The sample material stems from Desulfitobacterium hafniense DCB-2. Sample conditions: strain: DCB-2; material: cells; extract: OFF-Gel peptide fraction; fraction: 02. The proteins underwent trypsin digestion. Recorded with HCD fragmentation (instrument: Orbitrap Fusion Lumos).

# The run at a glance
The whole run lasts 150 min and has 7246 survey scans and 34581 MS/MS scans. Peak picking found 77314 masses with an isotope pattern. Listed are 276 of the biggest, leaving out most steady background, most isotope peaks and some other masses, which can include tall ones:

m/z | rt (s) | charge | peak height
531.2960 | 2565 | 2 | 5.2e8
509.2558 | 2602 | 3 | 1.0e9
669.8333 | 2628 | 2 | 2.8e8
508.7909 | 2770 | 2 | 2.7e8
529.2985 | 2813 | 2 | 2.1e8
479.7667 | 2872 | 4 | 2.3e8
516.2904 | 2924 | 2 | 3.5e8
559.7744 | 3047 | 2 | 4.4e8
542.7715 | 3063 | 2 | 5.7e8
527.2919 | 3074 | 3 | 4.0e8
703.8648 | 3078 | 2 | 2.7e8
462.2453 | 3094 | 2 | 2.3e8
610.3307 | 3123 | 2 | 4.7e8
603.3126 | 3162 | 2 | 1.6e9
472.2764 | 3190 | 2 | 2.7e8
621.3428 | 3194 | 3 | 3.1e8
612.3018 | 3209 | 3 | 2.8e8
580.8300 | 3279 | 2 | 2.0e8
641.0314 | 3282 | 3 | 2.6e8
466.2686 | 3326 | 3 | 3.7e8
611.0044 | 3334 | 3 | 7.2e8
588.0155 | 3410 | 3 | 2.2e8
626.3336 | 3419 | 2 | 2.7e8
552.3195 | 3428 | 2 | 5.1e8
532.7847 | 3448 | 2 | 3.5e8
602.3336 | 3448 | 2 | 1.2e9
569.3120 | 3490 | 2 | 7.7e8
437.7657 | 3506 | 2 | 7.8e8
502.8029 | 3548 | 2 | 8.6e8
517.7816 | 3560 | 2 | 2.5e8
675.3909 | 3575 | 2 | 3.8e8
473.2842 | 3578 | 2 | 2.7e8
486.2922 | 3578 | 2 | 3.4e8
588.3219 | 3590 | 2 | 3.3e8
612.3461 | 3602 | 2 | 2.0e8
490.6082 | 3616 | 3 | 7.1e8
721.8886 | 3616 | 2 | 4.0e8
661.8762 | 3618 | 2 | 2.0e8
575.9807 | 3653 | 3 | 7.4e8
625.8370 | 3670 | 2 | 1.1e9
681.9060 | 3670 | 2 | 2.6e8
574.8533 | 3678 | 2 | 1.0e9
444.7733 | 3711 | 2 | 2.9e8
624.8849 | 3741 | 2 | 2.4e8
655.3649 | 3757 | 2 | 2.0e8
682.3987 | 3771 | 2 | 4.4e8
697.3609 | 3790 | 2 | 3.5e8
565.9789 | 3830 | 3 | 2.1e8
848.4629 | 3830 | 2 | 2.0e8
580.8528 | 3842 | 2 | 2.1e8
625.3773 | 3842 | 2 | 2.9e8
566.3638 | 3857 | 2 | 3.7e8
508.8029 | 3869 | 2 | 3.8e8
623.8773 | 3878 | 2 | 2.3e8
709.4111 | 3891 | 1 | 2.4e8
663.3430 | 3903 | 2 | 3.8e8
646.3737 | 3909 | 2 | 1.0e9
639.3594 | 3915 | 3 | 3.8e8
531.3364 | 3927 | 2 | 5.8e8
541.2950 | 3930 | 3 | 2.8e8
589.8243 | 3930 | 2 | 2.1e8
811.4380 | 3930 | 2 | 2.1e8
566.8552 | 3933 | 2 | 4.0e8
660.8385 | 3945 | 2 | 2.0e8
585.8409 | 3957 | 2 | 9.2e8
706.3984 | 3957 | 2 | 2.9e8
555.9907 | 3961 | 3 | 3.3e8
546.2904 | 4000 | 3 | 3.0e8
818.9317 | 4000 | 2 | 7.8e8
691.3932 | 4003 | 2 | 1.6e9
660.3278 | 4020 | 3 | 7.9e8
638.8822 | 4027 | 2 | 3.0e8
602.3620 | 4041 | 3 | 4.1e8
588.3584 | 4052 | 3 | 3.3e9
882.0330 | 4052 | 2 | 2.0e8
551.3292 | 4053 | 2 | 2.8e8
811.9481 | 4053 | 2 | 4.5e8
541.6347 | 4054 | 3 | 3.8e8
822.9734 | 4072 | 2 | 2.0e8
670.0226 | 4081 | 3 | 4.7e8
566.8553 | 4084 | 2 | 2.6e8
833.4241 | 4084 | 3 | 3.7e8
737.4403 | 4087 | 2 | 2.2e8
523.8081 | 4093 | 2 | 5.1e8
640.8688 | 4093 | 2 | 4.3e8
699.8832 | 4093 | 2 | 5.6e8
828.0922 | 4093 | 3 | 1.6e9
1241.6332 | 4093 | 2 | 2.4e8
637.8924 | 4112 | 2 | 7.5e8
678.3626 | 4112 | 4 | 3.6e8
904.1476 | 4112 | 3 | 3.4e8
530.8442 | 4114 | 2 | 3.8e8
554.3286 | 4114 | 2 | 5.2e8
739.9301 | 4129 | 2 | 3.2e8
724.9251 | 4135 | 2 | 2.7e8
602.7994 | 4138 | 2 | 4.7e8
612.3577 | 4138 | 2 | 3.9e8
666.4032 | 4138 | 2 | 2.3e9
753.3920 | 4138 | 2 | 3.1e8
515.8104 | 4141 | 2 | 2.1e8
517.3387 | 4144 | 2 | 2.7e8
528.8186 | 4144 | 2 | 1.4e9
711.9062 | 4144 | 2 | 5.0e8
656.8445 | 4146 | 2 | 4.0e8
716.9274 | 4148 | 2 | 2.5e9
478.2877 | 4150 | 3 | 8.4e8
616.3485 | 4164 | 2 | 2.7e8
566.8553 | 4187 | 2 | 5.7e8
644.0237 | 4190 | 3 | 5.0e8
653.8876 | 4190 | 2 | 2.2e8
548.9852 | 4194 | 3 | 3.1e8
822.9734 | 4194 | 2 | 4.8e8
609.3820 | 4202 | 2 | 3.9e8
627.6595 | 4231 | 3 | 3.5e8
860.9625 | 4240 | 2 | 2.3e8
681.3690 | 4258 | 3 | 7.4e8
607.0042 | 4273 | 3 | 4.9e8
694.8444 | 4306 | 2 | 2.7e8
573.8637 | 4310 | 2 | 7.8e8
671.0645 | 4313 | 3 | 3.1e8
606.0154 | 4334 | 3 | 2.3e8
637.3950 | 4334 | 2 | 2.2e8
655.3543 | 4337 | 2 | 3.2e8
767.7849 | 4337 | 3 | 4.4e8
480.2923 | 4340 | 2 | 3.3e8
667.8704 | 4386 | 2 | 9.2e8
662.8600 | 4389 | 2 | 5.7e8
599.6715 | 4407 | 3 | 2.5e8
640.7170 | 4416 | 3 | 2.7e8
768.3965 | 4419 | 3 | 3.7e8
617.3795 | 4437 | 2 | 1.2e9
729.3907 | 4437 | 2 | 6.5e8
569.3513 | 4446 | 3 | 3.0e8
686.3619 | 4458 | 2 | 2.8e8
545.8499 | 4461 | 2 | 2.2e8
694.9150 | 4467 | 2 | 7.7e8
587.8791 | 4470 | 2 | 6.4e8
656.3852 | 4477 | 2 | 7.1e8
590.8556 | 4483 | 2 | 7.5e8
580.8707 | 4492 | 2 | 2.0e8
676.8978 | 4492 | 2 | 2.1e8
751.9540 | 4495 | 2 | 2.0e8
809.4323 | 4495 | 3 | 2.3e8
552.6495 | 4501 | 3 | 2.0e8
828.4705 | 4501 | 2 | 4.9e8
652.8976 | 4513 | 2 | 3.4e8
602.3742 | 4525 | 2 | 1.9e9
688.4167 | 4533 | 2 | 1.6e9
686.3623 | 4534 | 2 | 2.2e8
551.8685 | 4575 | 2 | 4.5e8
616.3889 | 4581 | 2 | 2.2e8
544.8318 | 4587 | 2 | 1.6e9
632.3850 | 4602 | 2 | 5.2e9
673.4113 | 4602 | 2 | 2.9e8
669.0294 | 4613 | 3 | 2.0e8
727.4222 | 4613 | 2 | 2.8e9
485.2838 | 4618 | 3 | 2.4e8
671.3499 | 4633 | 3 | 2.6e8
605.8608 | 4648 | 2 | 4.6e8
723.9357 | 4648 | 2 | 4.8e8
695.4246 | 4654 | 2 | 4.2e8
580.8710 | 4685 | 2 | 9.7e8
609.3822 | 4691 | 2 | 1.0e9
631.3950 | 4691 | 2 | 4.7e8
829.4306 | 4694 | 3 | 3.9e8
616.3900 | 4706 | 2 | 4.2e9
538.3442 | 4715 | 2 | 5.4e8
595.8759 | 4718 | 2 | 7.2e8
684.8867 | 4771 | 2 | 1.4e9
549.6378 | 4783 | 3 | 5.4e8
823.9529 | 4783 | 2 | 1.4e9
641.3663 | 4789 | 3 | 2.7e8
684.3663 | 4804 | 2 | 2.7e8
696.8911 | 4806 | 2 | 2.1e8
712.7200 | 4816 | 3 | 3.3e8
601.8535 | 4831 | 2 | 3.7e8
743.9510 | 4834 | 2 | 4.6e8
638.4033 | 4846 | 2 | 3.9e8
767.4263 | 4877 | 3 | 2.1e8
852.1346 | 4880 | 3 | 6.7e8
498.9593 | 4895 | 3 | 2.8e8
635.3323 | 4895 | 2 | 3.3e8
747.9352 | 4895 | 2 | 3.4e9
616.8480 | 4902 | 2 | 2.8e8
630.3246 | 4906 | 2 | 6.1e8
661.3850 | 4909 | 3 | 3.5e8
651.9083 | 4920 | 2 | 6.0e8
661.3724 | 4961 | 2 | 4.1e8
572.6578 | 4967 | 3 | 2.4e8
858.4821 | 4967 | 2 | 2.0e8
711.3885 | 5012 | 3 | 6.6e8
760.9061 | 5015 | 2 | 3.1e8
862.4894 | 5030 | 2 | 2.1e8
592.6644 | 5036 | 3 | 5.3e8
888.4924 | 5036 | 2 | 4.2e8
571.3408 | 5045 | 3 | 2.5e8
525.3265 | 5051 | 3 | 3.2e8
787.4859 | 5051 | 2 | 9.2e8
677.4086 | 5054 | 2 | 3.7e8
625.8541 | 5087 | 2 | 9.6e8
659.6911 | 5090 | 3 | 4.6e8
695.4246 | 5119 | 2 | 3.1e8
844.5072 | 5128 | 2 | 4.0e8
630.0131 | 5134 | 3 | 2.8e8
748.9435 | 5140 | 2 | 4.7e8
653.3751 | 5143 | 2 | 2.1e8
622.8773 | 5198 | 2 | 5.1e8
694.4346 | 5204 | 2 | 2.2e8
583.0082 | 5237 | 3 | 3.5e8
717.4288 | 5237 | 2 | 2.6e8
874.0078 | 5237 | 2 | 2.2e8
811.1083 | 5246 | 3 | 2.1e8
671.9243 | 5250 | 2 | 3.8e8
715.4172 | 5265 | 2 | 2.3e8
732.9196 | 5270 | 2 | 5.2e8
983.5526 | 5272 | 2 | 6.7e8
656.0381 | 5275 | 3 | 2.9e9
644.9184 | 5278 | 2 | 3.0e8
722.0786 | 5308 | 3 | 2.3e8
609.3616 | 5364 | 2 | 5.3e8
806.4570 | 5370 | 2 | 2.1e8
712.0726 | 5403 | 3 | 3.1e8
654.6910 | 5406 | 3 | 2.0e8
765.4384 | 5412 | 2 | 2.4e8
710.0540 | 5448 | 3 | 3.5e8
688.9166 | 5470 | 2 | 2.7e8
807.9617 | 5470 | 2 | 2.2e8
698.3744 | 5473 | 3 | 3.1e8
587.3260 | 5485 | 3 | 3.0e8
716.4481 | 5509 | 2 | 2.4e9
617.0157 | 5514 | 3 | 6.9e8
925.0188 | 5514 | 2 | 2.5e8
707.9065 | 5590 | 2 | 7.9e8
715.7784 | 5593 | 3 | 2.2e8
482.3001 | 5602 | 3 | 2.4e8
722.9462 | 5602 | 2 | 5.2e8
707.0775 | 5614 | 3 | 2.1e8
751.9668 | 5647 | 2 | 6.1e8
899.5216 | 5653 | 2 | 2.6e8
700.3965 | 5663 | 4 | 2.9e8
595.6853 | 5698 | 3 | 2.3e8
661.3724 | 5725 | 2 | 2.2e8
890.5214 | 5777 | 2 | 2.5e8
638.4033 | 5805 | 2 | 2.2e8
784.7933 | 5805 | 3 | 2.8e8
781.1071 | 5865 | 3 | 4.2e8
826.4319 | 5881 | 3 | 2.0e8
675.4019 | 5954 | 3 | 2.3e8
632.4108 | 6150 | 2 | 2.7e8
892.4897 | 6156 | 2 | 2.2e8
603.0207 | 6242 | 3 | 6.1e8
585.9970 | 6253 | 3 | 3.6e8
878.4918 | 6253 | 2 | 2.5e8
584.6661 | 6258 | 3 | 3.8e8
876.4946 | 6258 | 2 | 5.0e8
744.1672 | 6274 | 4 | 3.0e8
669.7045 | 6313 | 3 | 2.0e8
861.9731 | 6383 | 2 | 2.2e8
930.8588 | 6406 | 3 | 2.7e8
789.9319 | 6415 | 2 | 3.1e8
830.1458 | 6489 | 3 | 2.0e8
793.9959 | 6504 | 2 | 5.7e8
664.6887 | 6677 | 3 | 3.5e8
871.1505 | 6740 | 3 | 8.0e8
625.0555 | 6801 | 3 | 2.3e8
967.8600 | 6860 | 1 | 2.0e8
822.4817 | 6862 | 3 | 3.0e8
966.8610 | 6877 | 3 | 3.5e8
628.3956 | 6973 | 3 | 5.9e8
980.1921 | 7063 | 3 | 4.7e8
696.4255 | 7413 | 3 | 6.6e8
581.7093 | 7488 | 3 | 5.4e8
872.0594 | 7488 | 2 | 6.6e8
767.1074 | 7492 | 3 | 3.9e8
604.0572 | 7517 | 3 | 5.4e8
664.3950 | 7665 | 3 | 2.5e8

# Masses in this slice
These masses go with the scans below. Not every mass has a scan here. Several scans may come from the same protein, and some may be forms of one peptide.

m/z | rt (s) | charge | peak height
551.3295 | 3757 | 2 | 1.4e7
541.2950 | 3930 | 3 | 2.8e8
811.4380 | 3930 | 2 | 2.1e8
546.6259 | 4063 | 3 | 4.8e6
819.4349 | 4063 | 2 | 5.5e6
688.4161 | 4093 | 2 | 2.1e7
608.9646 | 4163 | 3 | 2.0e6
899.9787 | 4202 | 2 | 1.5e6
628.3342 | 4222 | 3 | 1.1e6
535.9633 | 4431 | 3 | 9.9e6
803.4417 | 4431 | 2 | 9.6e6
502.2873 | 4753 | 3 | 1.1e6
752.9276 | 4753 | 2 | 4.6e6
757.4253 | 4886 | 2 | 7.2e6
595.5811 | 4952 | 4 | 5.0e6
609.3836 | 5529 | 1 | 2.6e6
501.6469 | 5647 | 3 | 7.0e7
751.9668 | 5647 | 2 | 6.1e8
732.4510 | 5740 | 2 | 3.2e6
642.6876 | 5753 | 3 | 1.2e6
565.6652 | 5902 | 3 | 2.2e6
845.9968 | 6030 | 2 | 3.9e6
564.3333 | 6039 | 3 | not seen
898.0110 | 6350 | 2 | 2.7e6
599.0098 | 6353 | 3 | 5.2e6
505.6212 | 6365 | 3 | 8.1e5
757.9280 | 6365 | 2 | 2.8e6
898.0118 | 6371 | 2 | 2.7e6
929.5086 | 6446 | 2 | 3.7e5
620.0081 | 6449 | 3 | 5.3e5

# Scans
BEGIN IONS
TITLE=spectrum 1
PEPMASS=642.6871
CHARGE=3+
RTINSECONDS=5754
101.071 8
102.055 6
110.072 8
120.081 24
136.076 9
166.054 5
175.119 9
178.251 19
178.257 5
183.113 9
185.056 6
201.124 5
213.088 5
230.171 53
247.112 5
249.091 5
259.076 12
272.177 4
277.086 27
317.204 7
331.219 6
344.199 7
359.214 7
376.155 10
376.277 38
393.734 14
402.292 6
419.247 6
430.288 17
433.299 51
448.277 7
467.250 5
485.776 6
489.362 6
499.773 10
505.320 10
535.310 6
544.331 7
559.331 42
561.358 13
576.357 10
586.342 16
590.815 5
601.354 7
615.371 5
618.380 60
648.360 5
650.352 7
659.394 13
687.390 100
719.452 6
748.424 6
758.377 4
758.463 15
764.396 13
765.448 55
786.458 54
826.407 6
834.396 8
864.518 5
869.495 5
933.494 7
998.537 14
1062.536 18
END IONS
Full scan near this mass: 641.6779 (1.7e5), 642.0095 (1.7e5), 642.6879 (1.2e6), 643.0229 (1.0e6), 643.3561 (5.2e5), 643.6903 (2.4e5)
Possible peptides: {"[+229.1629]-SIEQVM[+15.9949]EVFGQGK[+229.1629]": "high"}
Protein: Peptidase M56 BlaR1 (Dhaf_2099, B8FRZ7)
Fragment assignments: 101.071: immonium Q, 102.055: immonium E, 120.081: immonium F, 230.171: whole tag, 247.112: int. VM[+15.9949], 249.091: int. M[+15.9949]E-CO, 259.076: int. M[+15.9949]E-H2O, 277.086: int. M[+15.9949]E, 317.204: b1, 376.155: int. VM[+15.9949]E, 376.277: y1, 402.292: a2, 430.288: b2, 433.299: y2, 544.331: y3-NH3, 559.331: b3, 561.358: y3, 601.354: y4-NH3, 618.380: y4, 659.394: a4, 687.390: b4, 748.424: y5-NH3, 758.463: a5, 765.448: y5, 786.458: b5, 864.518: y6, 869.495: b6-CH4SO, 933.494: b6, 998.537: b7-CH4SO, 1062.536: b7

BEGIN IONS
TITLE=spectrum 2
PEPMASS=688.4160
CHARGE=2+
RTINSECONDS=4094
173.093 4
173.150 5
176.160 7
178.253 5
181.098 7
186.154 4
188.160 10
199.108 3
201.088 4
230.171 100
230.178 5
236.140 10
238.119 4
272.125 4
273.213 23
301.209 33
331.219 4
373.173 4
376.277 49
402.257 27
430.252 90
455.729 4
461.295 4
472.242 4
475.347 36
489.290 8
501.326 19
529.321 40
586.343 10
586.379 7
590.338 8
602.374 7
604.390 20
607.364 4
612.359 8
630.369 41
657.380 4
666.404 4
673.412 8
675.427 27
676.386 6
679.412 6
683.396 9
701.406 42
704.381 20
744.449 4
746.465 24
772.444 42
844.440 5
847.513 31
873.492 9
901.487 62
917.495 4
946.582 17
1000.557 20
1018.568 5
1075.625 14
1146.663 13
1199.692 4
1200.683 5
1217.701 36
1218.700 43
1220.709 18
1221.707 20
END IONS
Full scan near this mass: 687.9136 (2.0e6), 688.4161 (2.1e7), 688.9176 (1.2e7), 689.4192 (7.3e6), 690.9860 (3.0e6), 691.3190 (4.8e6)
Possible peptides: {"[+229.1629]-AEVTAAQ[+0.9840]VK[+229.1629]": "high"}
Protein: Elongation factor Ts (tsf, B8FRG4)
Fragment assignments: 173.093: int. TA, 201.088: int. AQ[+0.9840], 230.171: whole tag, 272.125: int. AAQ[+0.9840], 273.213: a1, 301.209: b1, 373.173: int. TAAQ[+0.9840], 376.277: y1, 402.257: a2, 430.252: b2, 475.347: y2, 501.326: a3, 529.321: b3, 586.379: y3-H2O, 602.374: a4, 604.390: y3, 612.359: b4-H2O, 630.369: b4, 673.412: a5, 675.427: y4, 679.412: prec-H2O++, 683.396: b5-H2O, 701.406: b5, 744.449: a6, 746.465: y5, 772.444: b6, 847.513: y6, 873.492: a7, 901.487: b7, 946.582: y7, 1000.557: b8, 1075.625: y8

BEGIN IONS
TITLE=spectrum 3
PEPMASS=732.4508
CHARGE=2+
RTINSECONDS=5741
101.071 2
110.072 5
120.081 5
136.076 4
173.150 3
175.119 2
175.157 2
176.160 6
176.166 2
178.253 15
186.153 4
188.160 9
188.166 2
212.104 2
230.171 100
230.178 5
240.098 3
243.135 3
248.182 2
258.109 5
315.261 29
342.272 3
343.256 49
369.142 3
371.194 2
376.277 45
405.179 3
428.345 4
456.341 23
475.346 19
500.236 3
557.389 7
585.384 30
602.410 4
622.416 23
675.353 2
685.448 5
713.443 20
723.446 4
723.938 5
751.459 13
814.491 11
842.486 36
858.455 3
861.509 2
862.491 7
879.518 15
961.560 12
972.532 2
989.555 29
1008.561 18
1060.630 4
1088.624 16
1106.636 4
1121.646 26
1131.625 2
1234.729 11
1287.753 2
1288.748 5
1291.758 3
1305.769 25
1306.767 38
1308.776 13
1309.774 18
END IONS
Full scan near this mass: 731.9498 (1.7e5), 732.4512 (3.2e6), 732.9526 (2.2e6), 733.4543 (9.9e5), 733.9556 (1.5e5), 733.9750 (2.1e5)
Possible peptides: {"[+229.1629]-LLEQEFVK[+229.1629]": "high"}
Protein: Elongation factor Ts (tsf, B8FRG4)
Fragment assignments: 101.071: immonium Q, 120.081: immonium F, 230.171: whole tag, 240.098: int. EQ-H2O, 243.135: int. LE, 258.109: int. EQ, 315.261: a1, 343.256: b1, 371.194: int. LEQ, 376.277: y1, 405.179: int. QEF, 428.345: a2, 456.341: b2, 475.346: y2, 500.236: int. LEQE, 557.389: a3, 585.384: b3, 622.416: y3, 685.448: a4, 713.443: b4, 723.446: prec-H2O++, 723.938: prec-NH3++, 751.459: y4, 814.491: a5, 842.486: b5, 861.509: y5-H2O, 862.491: y5-NH3, 879.518: y5, 961.560: a6, 972.532: b6-NH3, 989.555: b6, 1008.561: y6, 1060.630: a7, 1088.624: b7, 1121.646: y7

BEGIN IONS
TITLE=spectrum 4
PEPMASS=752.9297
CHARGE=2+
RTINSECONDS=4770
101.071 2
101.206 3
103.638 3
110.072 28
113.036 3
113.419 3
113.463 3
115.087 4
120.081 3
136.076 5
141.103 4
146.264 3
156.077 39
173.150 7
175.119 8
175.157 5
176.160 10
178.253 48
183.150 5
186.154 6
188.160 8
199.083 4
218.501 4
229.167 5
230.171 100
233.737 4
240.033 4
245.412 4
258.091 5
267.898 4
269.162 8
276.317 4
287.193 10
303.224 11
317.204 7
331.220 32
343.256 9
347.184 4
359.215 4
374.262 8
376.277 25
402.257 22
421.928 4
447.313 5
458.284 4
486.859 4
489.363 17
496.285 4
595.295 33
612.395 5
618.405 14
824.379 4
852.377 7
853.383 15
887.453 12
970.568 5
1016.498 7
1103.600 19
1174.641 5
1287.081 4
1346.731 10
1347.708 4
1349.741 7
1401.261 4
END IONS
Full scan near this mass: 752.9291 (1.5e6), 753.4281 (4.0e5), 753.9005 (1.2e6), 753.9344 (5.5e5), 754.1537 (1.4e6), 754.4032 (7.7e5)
Possible peptides: {"[+229.1629]-TAPLC[+57.0215]DELK[+229.1629]": "high"}
Protein: Glycerol kinase (glpK, B8FXS7)
Fragment assignments: 230.171: whole tag, 303.224: a1, 331.220: b1, 374.262: a2, 376.277: y1, 402.257: b2, 489.363: y2, 612.395: b4, 618.405: y3, 887.453: b6, 1016.498: b7, 1103.600: y7, 1174.641: y8

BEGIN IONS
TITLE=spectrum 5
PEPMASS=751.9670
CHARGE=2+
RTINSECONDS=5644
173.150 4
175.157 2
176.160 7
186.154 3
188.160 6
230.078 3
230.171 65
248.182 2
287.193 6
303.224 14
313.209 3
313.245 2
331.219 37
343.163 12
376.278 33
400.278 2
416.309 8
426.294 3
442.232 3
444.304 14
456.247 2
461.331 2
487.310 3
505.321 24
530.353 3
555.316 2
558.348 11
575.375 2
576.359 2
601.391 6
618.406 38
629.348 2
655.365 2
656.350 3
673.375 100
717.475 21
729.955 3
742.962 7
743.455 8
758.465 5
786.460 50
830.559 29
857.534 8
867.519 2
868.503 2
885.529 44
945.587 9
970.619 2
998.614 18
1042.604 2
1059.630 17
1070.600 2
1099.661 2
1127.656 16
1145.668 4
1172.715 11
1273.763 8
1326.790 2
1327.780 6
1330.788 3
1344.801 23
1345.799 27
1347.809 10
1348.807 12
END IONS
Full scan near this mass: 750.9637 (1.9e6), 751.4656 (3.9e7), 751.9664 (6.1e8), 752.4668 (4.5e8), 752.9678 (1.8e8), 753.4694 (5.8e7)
Possible peptides: {"[+229.1629]-TINDLVLEK[+229.1629]": "high"}
Protein: Elongation factor Ts (tsf, B8FRG4)
Fragment assignments: 230.078: int. ND, 230.171: whole tag, 303.224: a1, 331.219: b1, 343.163: int. IND, 376.278: y1, 416.309: a2, 426.294: b2-H2O, 442.232: int. NDLV, 444.304: b2, 456.247: int. INDL, 487.310: y2-H2O, 505.321: y2, 530.353: a3, 558.348: b3, 618.406: y3, 655.365: b4-H2O, 656.350: b4-NH3, 673.375: b4, 717.475: y4, 742.962: prec-H2O++, 743.455: prec-NH3++, 758.465: a5, 786.460: b5, 830.559: y5, 857.534: a6, 867.519: b6-H2O, 868.503: b6-NH3, 885.529: b6, 945.587: y6, 970.619: a7, 998.614: b7, 1042.604: y7-NH3, 1059.630: y7, 1099.661: a8, 1127.656: b8, 1172.715: y8

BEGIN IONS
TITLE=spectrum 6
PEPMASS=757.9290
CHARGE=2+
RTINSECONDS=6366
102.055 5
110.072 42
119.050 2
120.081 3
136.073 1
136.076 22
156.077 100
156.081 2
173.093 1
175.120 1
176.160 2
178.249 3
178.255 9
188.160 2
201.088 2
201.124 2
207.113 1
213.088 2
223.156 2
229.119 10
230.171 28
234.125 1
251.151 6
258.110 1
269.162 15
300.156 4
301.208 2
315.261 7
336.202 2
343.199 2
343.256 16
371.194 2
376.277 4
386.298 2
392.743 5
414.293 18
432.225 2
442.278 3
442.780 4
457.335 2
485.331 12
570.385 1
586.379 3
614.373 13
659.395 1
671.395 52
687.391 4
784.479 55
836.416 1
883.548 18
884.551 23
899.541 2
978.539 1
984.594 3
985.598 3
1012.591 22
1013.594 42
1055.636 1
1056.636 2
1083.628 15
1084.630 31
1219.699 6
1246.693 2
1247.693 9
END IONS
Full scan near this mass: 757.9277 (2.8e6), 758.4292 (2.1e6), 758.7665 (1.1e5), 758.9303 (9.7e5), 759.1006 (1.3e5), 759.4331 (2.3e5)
Possible peptides: {"[+229.1629]-IAAEGIVEAYIH": "high"}
Protein: Elongation factor Ts (tsf, B8FRG4)
Fragment assignments: 102.055: immonium E, 110.072: immonium H, 136.076: immonium Y, 156.077: y1, 173.093: int. AE-CO, 201.088: int. AE, 201.124: int. VE-CO, 229.119: int. VE, 230.171: whole tag, 251.151: y2-H2O, 258.110: int. AEG, 269.162: y2, 300.156: int. EGI, 315.261: a1, 343.256: b1, 371.194: int. AEGI, 386.298: a2, 414.293: b2, 432.225: y3, 457.335: a3, 485.331: b3, 586.379: a4, 614.373: b4, 671.395: b5, 784.479: b6, 883.548: b7, 984.594: a8, 985.598: a8 13C, 1012.591: b8, 1055.636: a9, 1083.628: b9, 1246.693: b10

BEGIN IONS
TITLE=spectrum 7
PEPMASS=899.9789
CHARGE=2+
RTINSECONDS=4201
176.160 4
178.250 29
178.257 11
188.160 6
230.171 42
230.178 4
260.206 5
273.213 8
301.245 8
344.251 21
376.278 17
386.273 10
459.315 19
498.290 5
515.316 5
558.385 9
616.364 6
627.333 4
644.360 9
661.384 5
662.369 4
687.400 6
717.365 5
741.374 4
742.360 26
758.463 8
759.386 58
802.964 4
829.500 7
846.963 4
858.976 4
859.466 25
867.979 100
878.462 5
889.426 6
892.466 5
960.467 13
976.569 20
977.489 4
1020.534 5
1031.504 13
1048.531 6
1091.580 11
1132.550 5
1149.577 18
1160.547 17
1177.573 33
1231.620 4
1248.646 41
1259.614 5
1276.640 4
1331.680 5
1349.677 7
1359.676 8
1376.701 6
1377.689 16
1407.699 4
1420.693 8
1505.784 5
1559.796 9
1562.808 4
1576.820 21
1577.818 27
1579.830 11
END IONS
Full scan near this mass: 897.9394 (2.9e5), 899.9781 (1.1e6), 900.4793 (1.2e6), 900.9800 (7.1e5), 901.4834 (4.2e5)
Possible peptides: {"[+229.1629]-REEDFAAEVM[+15.9949]K[+229.1629]": "high"}
Protein: Elongation factor Ts (tsf, B8FRG4)
Fragment assignments: 230.171: whole tag, 376.278: y1, 386.273: b1, 459.315: y2-CH4SO, 498.290: b2-NH3, 515.316: b2, 558.385: y3-CH4SO, 616.364: a3, 627.333: b3-NH3, 644.360: b3, 741.374: b4-H2O, 742.360: b4-NH3, 758.463: y5-CH4SO, 759.386: b4, 829.500: y6-CH4SO, 867.979: prec-CH4SO++, 889.426: b5-NH3, 960.467: b6-NH3, 976.569: y7-CH4SO, 977.489: b6, 1020.534: a7, 1031.504: b7-NH3, 1048.531: b7, 1149.577: a8, 1160.547: b8-NH3, 1177.573: b8, 1248.646: a9, 1259.614: b9-NH3, 1276.640: b9, 1349.677: y10-CH4SO, 1359.676: b10-CH4SO

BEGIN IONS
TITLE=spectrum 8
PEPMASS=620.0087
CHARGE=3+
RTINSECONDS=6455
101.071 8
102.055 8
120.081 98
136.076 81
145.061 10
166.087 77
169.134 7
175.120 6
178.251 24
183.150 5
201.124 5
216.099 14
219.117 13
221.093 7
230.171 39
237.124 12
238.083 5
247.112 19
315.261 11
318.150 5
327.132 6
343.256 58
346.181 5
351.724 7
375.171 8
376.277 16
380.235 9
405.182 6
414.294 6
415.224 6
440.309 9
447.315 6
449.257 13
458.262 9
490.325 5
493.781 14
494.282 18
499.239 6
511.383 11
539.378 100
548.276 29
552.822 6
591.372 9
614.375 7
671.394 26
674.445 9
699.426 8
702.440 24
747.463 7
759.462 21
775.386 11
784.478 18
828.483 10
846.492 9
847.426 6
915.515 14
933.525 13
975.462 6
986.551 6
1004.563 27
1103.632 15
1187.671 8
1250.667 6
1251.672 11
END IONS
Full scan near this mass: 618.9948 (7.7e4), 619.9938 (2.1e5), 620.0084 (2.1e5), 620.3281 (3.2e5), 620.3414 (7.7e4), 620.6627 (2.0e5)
Against scan 6, this peptide measures about 343.16 Da heavier. Recurring here: scan 6's b1, b2, b4, b5 and b6. Shifted by that mass: that scan's y1 to 499.239 (y5 here), y3 to 775.386 (y7 here).
Possible peptides: {"[+229.1629]-IAAEGIVEAYIH[+15.9949]GGGR": "fairly high"}
Protein: Elongation factor Ts (tsf, B8FRG4)
Fragment assignments: 102.055: immonium E, 136.076: immonium Y, 175.120: y1, 230.171: whole tag, 315.261: a1, 343.256: b1, 346.181: y4, 414.294: b2, 499.239: y5, 614.375: b4, 671.394: b5, 775.386: y7, 784.478: b6, 975.462: y9

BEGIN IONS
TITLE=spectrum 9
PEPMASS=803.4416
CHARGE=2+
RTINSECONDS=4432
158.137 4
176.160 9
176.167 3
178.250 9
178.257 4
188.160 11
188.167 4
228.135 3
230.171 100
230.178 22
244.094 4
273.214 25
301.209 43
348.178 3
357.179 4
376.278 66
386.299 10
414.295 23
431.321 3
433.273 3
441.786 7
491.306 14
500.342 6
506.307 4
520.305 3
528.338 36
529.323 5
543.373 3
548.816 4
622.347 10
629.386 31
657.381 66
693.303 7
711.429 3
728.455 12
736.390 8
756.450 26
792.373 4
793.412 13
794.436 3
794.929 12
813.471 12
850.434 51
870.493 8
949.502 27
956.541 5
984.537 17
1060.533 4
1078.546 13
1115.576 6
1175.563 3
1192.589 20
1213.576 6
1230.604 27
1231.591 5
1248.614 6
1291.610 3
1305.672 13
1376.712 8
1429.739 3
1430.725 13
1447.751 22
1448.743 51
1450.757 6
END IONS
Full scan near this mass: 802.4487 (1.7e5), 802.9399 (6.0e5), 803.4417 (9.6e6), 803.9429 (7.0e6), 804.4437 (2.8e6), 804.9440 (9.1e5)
Possible peptides: {"[+229.1629]-ALNEVGGNMDK[+229.1629]": "high"}
Protein: Elongation factor Ts (tsf, B8FRG4)
Fragment assignments: 228.135: int. LN, 230.171: whole tag, 244.094: int. NE, 273.214: a1, 301.209: b1, 357.179: int. LNE, 376.278: y1, 386.299: a2, 414.295: b2, 491.306: y2, 500.342: a3, 528.338: b3, 622.347: y3, 629.386: a4, 657.381: b4, 728.455: a5, 736.390: y4, 756.450: b5, 793.412: y5, 794.436: prec-H2O++, 794.929: prec-NH3++, 813.471: b6, 850.434: y6, 870.493: b7, 949.502: y7, 956.541: a8, 984.537: b8, 1060.533: y8-H2O, 1078.546: y8, 1115.576: b9, 1175.563: y9-NH3, 1192.589: y9, 1213.576: b10-NH3, 1230.604: b10, 1305.672: y10

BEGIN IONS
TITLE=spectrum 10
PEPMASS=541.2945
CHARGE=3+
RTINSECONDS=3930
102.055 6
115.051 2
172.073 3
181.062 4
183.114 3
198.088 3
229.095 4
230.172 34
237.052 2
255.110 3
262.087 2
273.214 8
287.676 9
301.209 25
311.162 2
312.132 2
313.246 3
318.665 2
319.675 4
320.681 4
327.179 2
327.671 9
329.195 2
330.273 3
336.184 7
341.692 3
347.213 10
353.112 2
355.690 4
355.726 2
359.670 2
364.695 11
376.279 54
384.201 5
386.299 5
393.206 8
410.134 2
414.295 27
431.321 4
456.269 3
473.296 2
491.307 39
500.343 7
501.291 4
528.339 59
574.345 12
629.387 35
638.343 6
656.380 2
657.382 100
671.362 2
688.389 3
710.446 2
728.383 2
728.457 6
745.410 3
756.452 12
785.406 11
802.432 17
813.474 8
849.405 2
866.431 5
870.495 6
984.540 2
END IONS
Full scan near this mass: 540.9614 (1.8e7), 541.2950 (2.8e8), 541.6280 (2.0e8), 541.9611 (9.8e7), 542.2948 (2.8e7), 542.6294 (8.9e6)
Relative to scan 9, the neutral mass is about 15.99 Da heavier. Shared peaks include that scan's b3, b4, b5, b6, b7, b8, y1 and y2. Shifted by that mass: scan 9's y3 to 638.343, y6 to 866.431.
Possible peptides: {"[+229.1629]-ALNEVGGNM[+15.9949]DK[+229.1629]": "high"}
Protein: Elongation factor Ts (tsf, B8FRG4)
Fragment assignments: 102.055: immonium E, 115.051: int. GG, 172.073: int. GN, 229.095: int. GGN, 230.172: whole tag, 262.087: int. NM[+15.9949], 273.214: a1, 287.676: y3-CH4SO++, 301.209: b1, 311.162: y3-NH3++, 319.675: y3++, 376.279: y1, 386.299: a2, 414.295: b2, 473.296: y2-H2O, 491.307: y2, 500.343: a3, 528.339: b3, 574.345: y3-CH4SO, 629.387: a4, 638.343: y3, 657.382: b4, 688.389: y4-CH4SO, 728.457: a5, 745.410: y5-CH4SO, 756.452: b5, 802.432: y6-CH4SO, 813.474: b6, 849.405: y6-NH3, 866.431: y6, 870.495: b7, 984.540: b8

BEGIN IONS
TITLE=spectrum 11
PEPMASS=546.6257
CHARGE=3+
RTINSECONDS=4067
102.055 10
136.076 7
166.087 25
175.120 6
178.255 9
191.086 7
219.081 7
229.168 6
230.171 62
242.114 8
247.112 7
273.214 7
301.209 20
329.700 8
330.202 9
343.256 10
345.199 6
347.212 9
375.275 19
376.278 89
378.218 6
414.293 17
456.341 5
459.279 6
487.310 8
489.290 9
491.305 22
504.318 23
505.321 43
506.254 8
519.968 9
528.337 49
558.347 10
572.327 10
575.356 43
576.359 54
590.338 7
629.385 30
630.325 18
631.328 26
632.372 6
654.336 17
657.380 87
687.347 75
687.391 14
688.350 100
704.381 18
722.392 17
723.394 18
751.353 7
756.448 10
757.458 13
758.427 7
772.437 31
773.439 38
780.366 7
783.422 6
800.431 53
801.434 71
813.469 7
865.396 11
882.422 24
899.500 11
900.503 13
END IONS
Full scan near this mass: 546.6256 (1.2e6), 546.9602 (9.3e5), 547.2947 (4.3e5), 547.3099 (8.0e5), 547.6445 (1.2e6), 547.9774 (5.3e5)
Relative to scan 9, the neutral mass is about 31.99 Da heavier. Recurring here: scan 9's b1, b2, b3, b4, b5, b6, y1 and y2. Shifted by that mass: scan 9's y3 to 654.336, y6 to 882.422.
Possible peptides: {"[+229.1629]-ALNEVGGNM[+31.9898]DK[+229.1629]": "fairly high"}
Protein: Elongation factor Ts (tsf, B8FRG4)
Fragment assignments: 102.055: immonium E, 230.171: whole tag, 273.214: a1, 301.209: b1, 376.278: y1, 414.293: b2, 491.305: y2, 528.337: b3, 629.385: a4, 654.336: y3, 657.380: b4, 751.353: y4-NH3, 756.448: b5, 813.469: b6, 865.396: y6-NH3, 882.422: y6

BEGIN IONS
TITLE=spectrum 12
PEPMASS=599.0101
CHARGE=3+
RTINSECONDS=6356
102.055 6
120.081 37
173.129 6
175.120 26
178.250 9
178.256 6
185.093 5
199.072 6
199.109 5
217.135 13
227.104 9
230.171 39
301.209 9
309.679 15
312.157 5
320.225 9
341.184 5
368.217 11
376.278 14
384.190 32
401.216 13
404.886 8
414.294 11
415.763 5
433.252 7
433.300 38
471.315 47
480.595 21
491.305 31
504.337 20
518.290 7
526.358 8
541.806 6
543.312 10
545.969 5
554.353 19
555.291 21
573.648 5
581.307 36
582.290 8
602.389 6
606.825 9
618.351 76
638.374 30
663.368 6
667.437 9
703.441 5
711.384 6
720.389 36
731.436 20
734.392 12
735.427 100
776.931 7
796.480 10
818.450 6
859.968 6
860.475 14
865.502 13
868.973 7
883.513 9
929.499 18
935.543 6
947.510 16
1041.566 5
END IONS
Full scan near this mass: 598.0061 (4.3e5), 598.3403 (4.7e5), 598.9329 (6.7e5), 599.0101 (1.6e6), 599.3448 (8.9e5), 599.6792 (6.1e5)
Possible peptides: {"[+229.1629]-ALGM[+15.9949]LESLPFK[+229.1629]D": "high"}
Protein: CBS domain containing protein (Dhaf_3340, B8G2K8)
Fragment assignments: 102.055: immonium E, 120.081: immonium F, 230.171: whole tag, 301.209: b1, 368.217: y4++, 414.294: b2, 471.315: b3, 491.305: y2, 554.353: b4-CH4SO, 602.389: int. PFK[+229.1629], 618.351: b4, 638.374: y3, 667.437: b5-CH4SO, 703.441: a5, 731.436: b5, 735.427: y4, 796.480: b6-CH4SO, 860.475: b6, 883.513: b7-CH4SO, 929.499: b7-H2O, 935.543: y6, 947.510: b7

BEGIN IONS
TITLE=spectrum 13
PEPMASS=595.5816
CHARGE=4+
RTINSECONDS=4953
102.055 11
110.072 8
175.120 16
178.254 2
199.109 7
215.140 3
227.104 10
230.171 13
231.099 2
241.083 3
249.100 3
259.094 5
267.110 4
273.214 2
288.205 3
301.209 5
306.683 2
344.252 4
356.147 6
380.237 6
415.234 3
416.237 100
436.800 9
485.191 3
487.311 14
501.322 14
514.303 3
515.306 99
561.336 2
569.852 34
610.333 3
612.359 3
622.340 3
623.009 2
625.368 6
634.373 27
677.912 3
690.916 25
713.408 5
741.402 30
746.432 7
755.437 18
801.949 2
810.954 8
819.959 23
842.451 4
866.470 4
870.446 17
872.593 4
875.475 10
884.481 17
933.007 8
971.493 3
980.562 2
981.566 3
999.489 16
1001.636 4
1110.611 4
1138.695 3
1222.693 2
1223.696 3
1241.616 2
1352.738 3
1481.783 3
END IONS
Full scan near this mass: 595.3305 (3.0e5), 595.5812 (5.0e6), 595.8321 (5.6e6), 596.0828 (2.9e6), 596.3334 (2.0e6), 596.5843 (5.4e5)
Possible peptides: {"[+229.1629]-ADVPEEELEHEK[+229.1629]NILR": "high"}
Protein: Elongation factor Ts (tsf, B8FRG4)
Fragment assignments: 102.055: immonium E, 110.072: immonium H, 175.120: y1, 199.109: int. PE-CO, 227.104: int. PE, 230.171: whole tag, 231.099: int. EE-CO, 241.083: int. EE-H2O, 249.100: int. EH-H2O, 259.094: int. EE, 267.110: int. EH, 273.214: a1, 288.205: y2, 301.209: b1, 356.147: int. PEE, 380.237: y7+++, 416.237: b2, 436.800: y5++, 485.191: int. PEEE, 487.311: a3, 501.322: y6++, 515.306: b3, 561.336: y7-NH3++, 569.852: y7++, 612.359: b4, 625.368: y8-H2O++, 634.373: y8++, 690.916: y9++, 713.408: a5, 741.402: b5, 746.432: y10-H2O++, 755.437: y10++, 810.954: y11-H2O++, 819.959: y11++, 842.451: a6, 870.446: b6, 872.593: y5, 875.475: y12-H2O++, 884.481: y12++, 933.007: y13++, 971.493: a7, 999.489: b7, 1001.636: y6, 1138.695: y7, 1241.616: b9

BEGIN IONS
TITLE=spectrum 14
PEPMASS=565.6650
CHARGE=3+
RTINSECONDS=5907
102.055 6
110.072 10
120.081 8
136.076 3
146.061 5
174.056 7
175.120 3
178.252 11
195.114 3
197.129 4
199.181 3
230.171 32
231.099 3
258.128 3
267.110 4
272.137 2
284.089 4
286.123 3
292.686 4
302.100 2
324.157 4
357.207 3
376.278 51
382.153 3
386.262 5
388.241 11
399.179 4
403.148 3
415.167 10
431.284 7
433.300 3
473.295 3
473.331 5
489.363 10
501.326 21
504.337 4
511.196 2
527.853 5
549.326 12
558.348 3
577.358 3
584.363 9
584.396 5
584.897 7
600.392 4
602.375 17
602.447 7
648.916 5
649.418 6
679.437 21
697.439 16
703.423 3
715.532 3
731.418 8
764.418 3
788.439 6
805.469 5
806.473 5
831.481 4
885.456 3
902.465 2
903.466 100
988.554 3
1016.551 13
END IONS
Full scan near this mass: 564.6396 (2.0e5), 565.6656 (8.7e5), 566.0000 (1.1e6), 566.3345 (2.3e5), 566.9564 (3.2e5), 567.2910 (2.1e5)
Possible peptides: {"[+229.1629]-GTITEGDLLW[+3.9949]K[+229.1629]": "fairly high"}
Protein: CBS domain containing protein (Dhaf_3340, B8G2K8)
Fragment assignments: 102.055: immonium E, 230.171: whole tag, 231.099: int. TE, 284.089: int. EGD-H2O, 302.100: int. EGD, 376.278: y1, 388.241: b2, 403.148: int. TEGD, 473.331: a3, 501.326: b3, 549.326: y2-NH3, 584.363: b4-H2O, 602.375: b4, 679.437: y3, 703.423: a5, 731.418: b5, 788.439: b6, 885.456: b7-H2O, 903.466: b7, 988.554: a8, 1016.551: b8

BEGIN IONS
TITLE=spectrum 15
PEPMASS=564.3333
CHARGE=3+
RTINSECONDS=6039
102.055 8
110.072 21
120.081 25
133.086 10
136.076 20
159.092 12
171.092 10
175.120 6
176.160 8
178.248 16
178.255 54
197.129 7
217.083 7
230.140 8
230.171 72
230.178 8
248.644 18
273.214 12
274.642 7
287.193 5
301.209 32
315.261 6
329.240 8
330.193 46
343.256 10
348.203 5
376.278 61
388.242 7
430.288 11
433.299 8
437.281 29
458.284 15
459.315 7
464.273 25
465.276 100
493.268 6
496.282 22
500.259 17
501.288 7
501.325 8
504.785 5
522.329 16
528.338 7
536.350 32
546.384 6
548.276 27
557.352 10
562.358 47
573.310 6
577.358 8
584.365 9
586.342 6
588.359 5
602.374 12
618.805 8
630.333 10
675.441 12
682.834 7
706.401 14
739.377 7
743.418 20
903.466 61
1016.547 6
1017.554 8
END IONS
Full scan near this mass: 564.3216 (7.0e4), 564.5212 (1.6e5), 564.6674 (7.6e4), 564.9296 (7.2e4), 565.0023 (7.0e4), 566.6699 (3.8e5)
Against scan 14, this peptide measures about 4.00 Da lighter. Recurring here: that scan's b2, b3, b4, b7, b8 and y1. Moved by the same mass: that scan's y3 to 675.441.
Possible peptides: {"[+229.1629]-GTITEGDLLWK[+229.1629]": "high"}
Protein: CBS domain containing protein (Dhaf_3340, B8G2K8)
Fragment assignments: 102.055: immonium E, 159.092: immonium W, 230.171: whole tag, 287.193: b1, 376.278: y1, 388.242: b2, 501.325: b3, 562.358: y2, 584.365: b4-H2O, 602.374: b4, 675.441: y3, 903.466: b7, 1016.547: b8

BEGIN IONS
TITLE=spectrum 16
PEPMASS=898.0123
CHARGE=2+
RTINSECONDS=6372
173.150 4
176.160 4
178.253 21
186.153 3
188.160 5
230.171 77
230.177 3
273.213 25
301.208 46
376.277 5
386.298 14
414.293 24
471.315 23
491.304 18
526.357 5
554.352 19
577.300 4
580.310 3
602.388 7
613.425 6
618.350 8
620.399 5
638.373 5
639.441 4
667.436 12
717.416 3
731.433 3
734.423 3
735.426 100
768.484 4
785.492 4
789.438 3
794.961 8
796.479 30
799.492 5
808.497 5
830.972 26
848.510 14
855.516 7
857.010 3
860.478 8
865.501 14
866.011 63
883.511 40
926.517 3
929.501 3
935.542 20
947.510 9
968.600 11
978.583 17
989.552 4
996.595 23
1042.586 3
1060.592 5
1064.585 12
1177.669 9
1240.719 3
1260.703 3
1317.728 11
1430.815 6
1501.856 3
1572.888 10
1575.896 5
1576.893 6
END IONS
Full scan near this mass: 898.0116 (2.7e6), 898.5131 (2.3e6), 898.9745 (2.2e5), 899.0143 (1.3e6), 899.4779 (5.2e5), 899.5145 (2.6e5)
Same neutral mass as scan 12, in a different charge state and at about the same time. The peaks in common include that scan's b4, b5, b6, b7, y2, y3, y4 and y6.
Possible peptides: {"[+229.1629]-ALGM[+15.9949]LESLPFK[+229.1629]D": "high"}
Protein: CBS domain containing protein (Dhaf_3340, B8G2K8)
Fragment assignments: 230.171: whole tag, 273.213: a1, 301.208: b1, 386.298: a2, 414.293: b2, 471.315: b3, 491.304: y2, 554.352: b4-CH4SO, 602.388: int. PFK[+229.1629], 618.350: b4, 638.373: y3, 667.436: b5-CH4SO, 717.416: y4-H2O, 731.433: b5, 735.426: y4, 796.479: b6-CH4SO, 848.510: y5, 860.478: b6, 866.011: prec-CH4SO++, 883.511: b7-CH4SO, 929.501: b7-H2O, 935.542: y6, 947.510: b7, 996.595: b8-CH4SO, 1042.586: b8-H2O, 1060.592: b8, 1064.585: y7, 1177.669: y8, 1240.719: b10-CH4SO, 1260.703: y9-CH4SO, 1317.728: y10-CH4SO, 1430.815: y11-CH4SO

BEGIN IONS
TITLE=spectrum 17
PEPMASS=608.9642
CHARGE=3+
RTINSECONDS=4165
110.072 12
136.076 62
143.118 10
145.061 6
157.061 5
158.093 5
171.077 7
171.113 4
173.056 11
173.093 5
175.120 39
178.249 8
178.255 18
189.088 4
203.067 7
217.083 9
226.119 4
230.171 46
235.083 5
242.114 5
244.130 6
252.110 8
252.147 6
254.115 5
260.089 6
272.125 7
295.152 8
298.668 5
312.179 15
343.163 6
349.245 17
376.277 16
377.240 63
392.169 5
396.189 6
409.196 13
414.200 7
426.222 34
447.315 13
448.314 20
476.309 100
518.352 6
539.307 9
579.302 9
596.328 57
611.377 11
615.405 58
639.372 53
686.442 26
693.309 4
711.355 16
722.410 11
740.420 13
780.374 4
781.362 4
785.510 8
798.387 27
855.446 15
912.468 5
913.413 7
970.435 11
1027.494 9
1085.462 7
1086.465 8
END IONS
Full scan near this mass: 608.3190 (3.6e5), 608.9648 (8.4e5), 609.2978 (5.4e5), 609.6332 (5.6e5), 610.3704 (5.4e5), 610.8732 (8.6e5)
Possible peptides: {"[+229.1629]-FVYTDGDSDGINHR": "high"}
Protein: Peptidase M56 BlaR1 (Dhaf_2099, B8FRZ7)
Fragment assignments: 110.072: immonium H, 136.076: immonium Y, 143.118: int. GI-CO, 145.061: int. DG-CO, 158.093: y1-NH3, 171.113: int. GI, 173.056: int. DG, 175.120: y1, 189.088: int. TD-CO, 203.067: int. DS, 217.083: int. TD, 230.171: whole tag, 252.110: int. NH, 260.089: int. GDS, 295.152: y2-NH3, 298.668: y5++, 312.179: y2, 349.245: a1, 377.240: b1, 409.196: y3-NH3, 426.222: y3, 448.314: a2, 476.309: b2, 539.307: y4, 579.302: y5-NH3, 596.328: y5, 611.377: a3, 639.372: b3, 711.355: y6, 722.410: b4-H2O, 740.420: b4, 780.374: y7-H2O, 781.362: y7-NH3, 798.387: y7, 855.446: b5, 912.468: b6, 913.413: y8, 970.435: y9, 1027.494: b7, 1085.462: y10, 1086.465: y10 13C

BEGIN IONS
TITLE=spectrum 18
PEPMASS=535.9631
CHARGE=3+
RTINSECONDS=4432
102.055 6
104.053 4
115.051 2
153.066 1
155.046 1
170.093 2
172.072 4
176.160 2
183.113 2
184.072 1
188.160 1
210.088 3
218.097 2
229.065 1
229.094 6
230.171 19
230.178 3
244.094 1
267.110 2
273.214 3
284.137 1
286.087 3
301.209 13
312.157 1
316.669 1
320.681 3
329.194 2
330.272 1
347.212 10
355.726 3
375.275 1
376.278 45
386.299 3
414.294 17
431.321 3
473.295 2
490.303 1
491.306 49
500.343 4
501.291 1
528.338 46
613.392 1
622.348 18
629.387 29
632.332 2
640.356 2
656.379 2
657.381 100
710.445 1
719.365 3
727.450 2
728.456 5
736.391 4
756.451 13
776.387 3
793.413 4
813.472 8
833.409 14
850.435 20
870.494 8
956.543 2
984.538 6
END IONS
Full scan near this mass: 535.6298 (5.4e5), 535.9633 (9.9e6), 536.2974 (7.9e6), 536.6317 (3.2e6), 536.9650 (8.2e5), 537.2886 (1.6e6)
Same neutral mass as scan 9, at another charge and at about the same time. Shared peaks include scan 9's b7, b8, y1, y2, y3, y4, y5 and y6.
Possible peptides: {"[+229.1629]-ALNEVGGNMDK[+229.1629]": "high"}
Protein: Elongation factor Ts (tsf, B8FRG4)
Fragment assignments: 102.055: immonium E, 104.053: immonium M, 115.051: int. GG, 172.072: int. GN, 229.094: int. GGN, 230.171: whole tag, 244.094: int. NE, 273.214: a1, 301.209: b1, 376.278: y1, 386.299: a2, 414.294: b2, 473.295: y2-H2O, 491.306: y2, 500.343: a3, 528.338: b3, 622.348: y3, 629.387: a4, 640.356: b4-NH3, 657.381: b4, 719.365: y4-NH3, 728.456: a5, 736.391: y4, 756.451: b5, 776.387: y5-NH3, 793.413: y5, 813.472: b6, 833.409: y6-NH3, 850.435: y6, 870.494: b7, 956.543: a8, 984.538: b8

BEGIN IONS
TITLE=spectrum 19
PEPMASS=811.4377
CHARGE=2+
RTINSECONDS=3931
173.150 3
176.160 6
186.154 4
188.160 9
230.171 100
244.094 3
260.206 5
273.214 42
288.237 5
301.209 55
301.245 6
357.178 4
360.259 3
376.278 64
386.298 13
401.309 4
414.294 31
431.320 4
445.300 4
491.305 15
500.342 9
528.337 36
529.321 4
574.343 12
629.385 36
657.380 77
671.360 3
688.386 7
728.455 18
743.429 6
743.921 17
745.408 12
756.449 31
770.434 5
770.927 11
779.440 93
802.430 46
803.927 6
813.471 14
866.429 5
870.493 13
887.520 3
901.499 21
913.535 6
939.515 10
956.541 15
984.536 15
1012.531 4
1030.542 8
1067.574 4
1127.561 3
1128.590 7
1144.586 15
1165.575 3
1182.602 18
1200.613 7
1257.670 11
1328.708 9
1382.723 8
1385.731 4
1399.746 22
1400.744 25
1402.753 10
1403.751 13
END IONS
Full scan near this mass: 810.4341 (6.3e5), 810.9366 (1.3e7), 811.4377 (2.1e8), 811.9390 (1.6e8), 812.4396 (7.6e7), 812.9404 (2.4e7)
The same neutral mass as scan 10, in a different charge state and at about the same time. Shared peaks include that scan's b4, b5, b6, b7, b8, y1, y2 and y6.
Possible peptides: {"[+229.1629]-ALNEVGGNM[+15.9949]DK[+229.1629]": "high"}
Protein: Elongation factor Ts (tsf, B8FRG4)
Fragment assignments: 230.171: whole tag, 244.094: int. NE, 273.214: a1, 301.209: b1, 357.178: int. LNE, 376.278: y1, 386.298: a2, 414.294: b2, 491.305: y2, 500.342: a3, 528.337: b3, 574.343: y3-CH4SO, 629.385: a4, 657.380: b4, 688.386: y4-CH4SO, 728.455: a5, 745.408: y5-CH4SO, 756.449: b5, 779.440: prec-CH4SO++, 802.430: prec-H2O++, 813.471: b6, 866.429: y6, 870.493: b7, 901.499: y7-CH4SO, 956.541: a8, 984.536: b8, 1030.542: y8-CH4SO, 1067.574: b9-CH4SO, 1144.586: y9-CH4SO, 1182.602: b10-CH4SO, 1257.670: y10-CH4SO

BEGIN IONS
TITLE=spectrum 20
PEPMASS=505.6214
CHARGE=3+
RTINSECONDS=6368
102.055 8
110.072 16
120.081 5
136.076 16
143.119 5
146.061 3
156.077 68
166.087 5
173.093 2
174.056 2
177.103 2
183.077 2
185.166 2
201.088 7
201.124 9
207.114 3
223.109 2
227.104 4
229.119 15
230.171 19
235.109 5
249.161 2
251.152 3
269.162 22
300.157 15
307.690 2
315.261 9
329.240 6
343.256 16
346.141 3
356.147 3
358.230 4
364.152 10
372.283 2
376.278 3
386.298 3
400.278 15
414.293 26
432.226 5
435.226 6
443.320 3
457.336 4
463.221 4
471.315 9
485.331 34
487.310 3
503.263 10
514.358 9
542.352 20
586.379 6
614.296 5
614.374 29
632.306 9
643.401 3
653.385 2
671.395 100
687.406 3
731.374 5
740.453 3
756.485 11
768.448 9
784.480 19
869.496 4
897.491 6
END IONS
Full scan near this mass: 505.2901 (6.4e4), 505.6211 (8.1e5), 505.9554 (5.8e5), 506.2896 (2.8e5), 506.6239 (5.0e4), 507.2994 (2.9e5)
The same neutral mass as scan 6, at another charge and at about the same time. Recurring here: that scan's b2, b3, b4, b5, b6, y1, y2 and y3.
Possible peptides: {"[+229.1629]-IAAEGIVEAYIH": "high"}
Protein: Elongation factor Ts (tsf, B8FRG4)
Fragment assignments: 102.055: immonium E, 110.072: immonium H, 136.076: immonium Y, 156.077: y1, 173.093: int. AE-CO, 183.077: int. AE-H2O, 201.088: int. AE, 201.124: int. VE-CO, 207.114: int. AY-CO, 229.119: int. VE, 230.171: whole tag, 235.109: int. AY, 251.152: y2-H2O, 269.162: y2, 300.157: int. EGI, 315.261: a1, 343.256: b1, 346.141: int. EAY-H2O, 364.152: int. EAY, 386.298: a2, 414.293: b2, 432.226: y3, 457.336: a3, 463.221: int. VEAY, 485.331: b3, 503.263: y4, 586.379: a4, 614.296: y5-H2O, 614.374: b4, 632.306: y5, 643.401: a5, 653.385: b5-H2O, 671.395: b5, 731.374: y6, 756.485: a6, 784.480: b6

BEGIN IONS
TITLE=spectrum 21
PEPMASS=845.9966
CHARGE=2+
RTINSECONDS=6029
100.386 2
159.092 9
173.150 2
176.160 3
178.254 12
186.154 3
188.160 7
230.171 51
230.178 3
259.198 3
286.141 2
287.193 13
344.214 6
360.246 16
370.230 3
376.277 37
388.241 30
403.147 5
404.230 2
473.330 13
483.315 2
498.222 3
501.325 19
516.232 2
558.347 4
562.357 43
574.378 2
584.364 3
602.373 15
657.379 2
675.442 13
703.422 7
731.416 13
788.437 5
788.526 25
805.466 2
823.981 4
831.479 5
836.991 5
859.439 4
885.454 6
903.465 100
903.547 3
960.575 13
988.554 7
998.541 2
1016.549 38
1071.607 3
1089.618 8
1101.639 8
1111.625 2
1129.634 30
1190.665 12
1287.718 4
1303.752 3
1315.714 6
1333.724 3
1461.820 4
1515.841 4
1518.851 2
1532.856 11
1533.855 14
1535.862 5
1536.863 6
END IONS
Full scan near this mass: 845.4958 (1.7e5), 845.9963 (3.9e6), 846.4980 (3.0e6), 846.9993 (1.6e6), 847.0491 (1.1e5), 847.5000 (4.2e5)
Same neutral mass as scan 15, in a different charge state and at about the same time. Recurring here: scan 15's b2, b3, b4, b7, b8, y1, y2 and y3.
Possible peptides: {"[+229.1629]-GTITEGDLLWK[+229.1629]": "high"}
Protein: CBS domain containing protein (Dhaf_3340, B8G2K8)
Fragment assignments: 159.092: immonium W, 230.171: whole tag, 259.198: a1, 286.141: int. GDL, 287.193: b1, 360.246: a2, 370.230: b2-H2O, 376.277: y1, 388.241: b2, 403.147: int. TEGD, 473.330: a3, 483.315: b3-H2O, 501.325: b3, 562.357: y2, 574.378: a4, 584.364: b4-H2O, 602.373: b4, 675.442: y3, 703.422: a5, 731.416: b5, 788.437: b6, 788.526: y4, 836.991: prec-H2O++, 885.454: b7-H2O, 903.465: b7, 903.547: y5, 960.575: y6, 988.554: a8, 998.541: b8-H2O, 1016.549: b8, 1071.607: y7-H2O, 1089.618: y7, 1101.639: a9, 1111.625: b9-H2O, 1129.634: b9, 1190.665: y8, 1287.718: a10, 1303.752: y9, 1315.714: b10

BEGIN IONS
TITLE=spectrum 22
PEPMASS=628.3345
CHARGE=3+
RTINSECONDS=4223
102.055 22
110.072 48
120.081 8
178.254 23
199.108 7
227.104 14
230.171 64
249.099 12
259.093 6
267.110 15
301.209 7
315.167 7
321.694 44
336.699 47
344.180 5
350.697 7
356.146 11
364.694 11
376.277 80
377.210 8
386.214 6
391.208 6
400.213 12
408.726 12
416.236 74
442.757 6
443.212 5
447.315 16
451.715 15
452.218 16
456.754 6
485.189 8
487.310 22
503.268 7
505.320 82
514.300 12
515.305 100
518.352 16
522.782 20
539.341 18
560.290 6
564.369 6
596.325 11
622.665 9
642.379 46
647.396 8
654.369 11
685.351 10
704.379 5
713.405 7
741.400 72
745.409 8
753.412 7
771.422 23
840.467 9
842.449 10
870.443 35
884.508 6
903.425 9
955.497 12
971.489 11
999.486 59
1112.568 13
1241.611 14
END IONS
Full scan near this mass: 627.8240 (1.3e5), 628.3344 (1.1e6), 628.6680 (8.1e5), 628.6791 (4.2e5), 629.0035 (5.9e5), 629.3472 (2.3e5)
Relative to scan 13, the neutral mass is about 496.32 Da lighter. Recurring here: scan 13's b1, b2, b3, b5, b6, b7 and b9. Shifted by that mass, divided by the ion's charge: that scan's y5 to 376.277 (y1 here), y6 to 505.320 (y2 here), y7 to 642.379 (y3 here), y7++ to 321.694 (y3++ here), y8++ to 386.214 (y4++ here).
Possible peptides: {"[+229.1629]-ADVPEEELEHEK[+229.1629]": "high"}
Protein: Elongation factor Ts (tsf, B8FRG4)
Fragment assignments: 102.055: immonium E, 110.072: immonium H, 199.108: int. PE-CO, 227.104: int. PE, 230.171: whole tag, 249.099: int. EH-H2O, 259.093: int. EE, 267.110: int. EH, 301.209: b1, 321.694: y3++, 356.146: int. PEE, 376.277: y1, 377.210: y4-H2O++, 386.214: y4++, 416.236: b2, 442.757: y5++, 485.189: int. PEEE, 487.310: a3, 505.320: y2, 515.305: b3, 642.379: y3, 713.405: a5, 741.400: b5, 753.412: y4-H2O, 771.422: y4, 842.449: a6, 870.443: b6, 884.508: y5, 971.489: a7, 999.486: b7, 1112.568: b8, 1241.611: b9

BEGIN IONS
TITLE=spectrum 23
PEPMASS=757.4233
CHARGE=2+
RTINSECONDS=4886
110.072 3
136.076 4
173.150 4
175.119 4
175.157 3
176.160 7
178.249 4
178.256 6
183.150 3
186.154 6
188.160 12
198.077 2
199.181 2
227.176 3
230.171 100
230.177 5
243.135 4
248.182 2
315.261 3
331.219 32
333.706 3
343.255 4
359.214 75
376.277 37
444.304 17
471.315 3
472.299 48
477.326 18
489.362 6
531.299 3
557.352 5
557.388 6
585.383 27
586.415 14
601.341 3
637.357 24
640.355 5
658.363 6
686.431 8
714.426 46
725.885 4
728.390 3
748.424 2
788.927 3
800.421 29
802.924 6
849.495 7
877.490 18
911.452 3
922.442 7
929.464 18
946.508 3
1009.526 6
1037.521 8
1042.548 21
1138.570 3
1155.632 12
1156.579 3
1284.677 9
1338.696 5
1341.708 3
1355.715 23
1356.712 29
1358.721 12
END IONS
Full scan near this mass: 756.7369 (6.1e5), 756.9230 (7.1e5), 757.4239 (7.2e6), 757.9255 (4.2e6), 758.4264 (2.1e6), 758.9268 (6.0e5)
Possible peptides: {"[+229.1629]-EILEYC[+57.0215]TK[+229.1629]": "high"}
Protein: CBS domain containing protein (Dhaf_3340, B8G2K8)
Fragment assignments: 136.076: immonium Y, 199.181: int. IL-CO, 227.176: int. IL, 230.171: whole tag, 243.135: int. LE, 331.219: a1, 359.214: b1, 376.277: y1, 444.304: a2, 472.299: b2, 477.326: y2, 557.388: a3, 585.383: b3, 637.357: y3, 686.431: a4, 714.426: b4, 748.424: prec-H2O++, 800.421: y4, 849.495: a5, 877.490: b5, 911.452: y5-H2O, 929.464: y5, 1009.526: a6, 1037.521: b6, 1042.548: y6, 1138.570: b7, 1155.632: y7

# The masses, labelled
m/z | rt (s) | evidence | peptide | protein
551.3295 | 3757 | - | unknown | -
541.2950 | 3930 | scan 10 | [+229.1629]-ALNEVGGNM[+15.9949]DK[+229.1629] | tsf
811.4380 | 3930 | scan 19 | [+229.1629]-ALNEVGGNM[+15.9949]DK[+229.1629] | tsf
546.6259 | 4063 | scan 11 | [+229.1629]-ALNEVGGNM[+31.9898]DK[+229.1629] | tsf
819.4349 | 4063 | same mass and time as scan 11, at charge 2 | [+229.1629]-ALNEVGGNM[+31.9898]DK[+229.1629] | tsf
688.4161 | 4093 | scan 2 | [+229.1629]-AEVTAAQ[+0.9840]VK[+229.1629] | tsf
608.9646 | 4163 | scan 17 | [+229.1629]-FVYTDGDSDGINHR | Peptidase M56 BlaR1 (B8FRZ7)
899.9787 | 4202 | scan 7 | [+229.1629]-REEDFAAEVM[+15.9949]K[+229.1629] | tsf
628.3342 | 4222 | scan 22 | [+229.1629]-ADVPEEELEHEK[+229.1629] | tsf
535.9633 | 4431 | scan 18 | [+229.1629]-ALNEVGGNMDK[+229.1629] | tsf
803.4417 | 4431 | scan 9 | [+229.1629]-ALNEVGGNMDK[+229.1629] | tsf
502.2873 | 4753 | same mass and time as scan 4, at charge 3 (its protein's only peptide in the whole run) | [+229.1629]-TAPLC[+57.0215]DELK[+229.1629] | glpK (rests on one peptide)
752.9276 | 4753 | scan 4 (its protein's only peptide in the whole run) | [+229.1629]-TAPLC[+57.0215]DELK[+229.1629] | glpK (rests on one peptide)
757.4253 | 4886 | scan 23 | [+229.1629]-EILEYC[+57.0215]TK[+229.1629] | CBS domain containing protein (B8G2K8)
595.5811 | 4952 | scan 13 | [+229.1629]-ADVPEEELEHEK[+229.1629]NILR | tsf
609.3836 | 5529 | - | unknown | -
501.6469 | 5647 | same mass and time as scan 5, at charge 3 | [+229.1629]-TINDLVLEK[+229.1629] | tsf
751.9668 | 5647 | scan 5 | [+229.1629]-TINDLVLEK[+229.1629] | tsf
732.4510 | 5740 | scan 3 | [+229.1629]-LLEQEFVK[+229.1629] | tsf
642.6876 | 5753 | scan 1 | [+229.1629]-SIEQVM[+15.9949]EVFGQGK[+229.1629] | Peptidase M56 BlaR1 (B8FRZ7)
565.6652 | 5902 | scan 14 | [+229.1629]-GTITEGDLLW[+3.9949]K[+229.1629] | CBS domain containing protein (B8G2K8)
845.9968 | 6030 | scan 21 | [+229.1629]-GTITEGDLLWK[+229.1629] | CBS domain containing protein (B8G2K8)
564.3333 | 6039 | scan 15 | [+229.1629]-GTITEGDLLWK[+229.1629] | CBS domain containing protein (B8G2K8)
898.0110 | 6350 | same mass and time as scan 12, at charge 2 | [+229.1629]-ALGM[+15.9949]LESLPFK[+229.1629]D | CBS domain containing protein (B8G2K8)
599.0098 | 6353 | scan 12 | [+229.1629]-ALGM[+15.9949]LESLPFK[+229.1629]D | CBS domain containing protein (B8G2K8)
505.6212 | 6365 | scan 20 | [+229.1629]-IAAEGIVEAYIH | tsf
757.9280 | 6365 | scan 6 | [+229.1629]-IAAEGIVEAYIH | tsf
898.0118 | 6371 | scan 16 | [+229.1629]-ALGM[+15.9949]LESLPFK[+229.1629]D | CBS domain containing protein (B8G2K8)
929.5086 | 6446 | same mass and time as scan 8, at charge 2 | [+229.1629]-IAAEGIVEAYIH[+15.9949]GGGR | tsf
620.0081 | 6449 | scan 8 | [+229.1629]-IAAEGIVEAYIH[+15.9949]GGGR | tsf

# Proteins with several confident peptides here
- Scans 1 and 17: 2 peptides of Peptidase M56 BlaR1 (Dhaf_2099, B8FRZ7). These scans cover residues 404-416 and 444-457 of its 614 residues.
- Scans 2, 3, 5, 6, 7, 8, 9, 10, 11, 13, 18, 19, 20 and 22: 9 peptides of Elongation factor Ts (tsf, B8FRG4). These scans cover residues 2-10, 26-36, 56-71, 113-128, 158-165, 170-178 and 203-213 of its 217 residues.
- Scans 12, 14, 15, 16, 21 and 23: 3 peptides of CBS domain containing protein (Dhaf_3340, B8G2K8). These scans cover residues 48-58 and 123-142 of its 142 residues.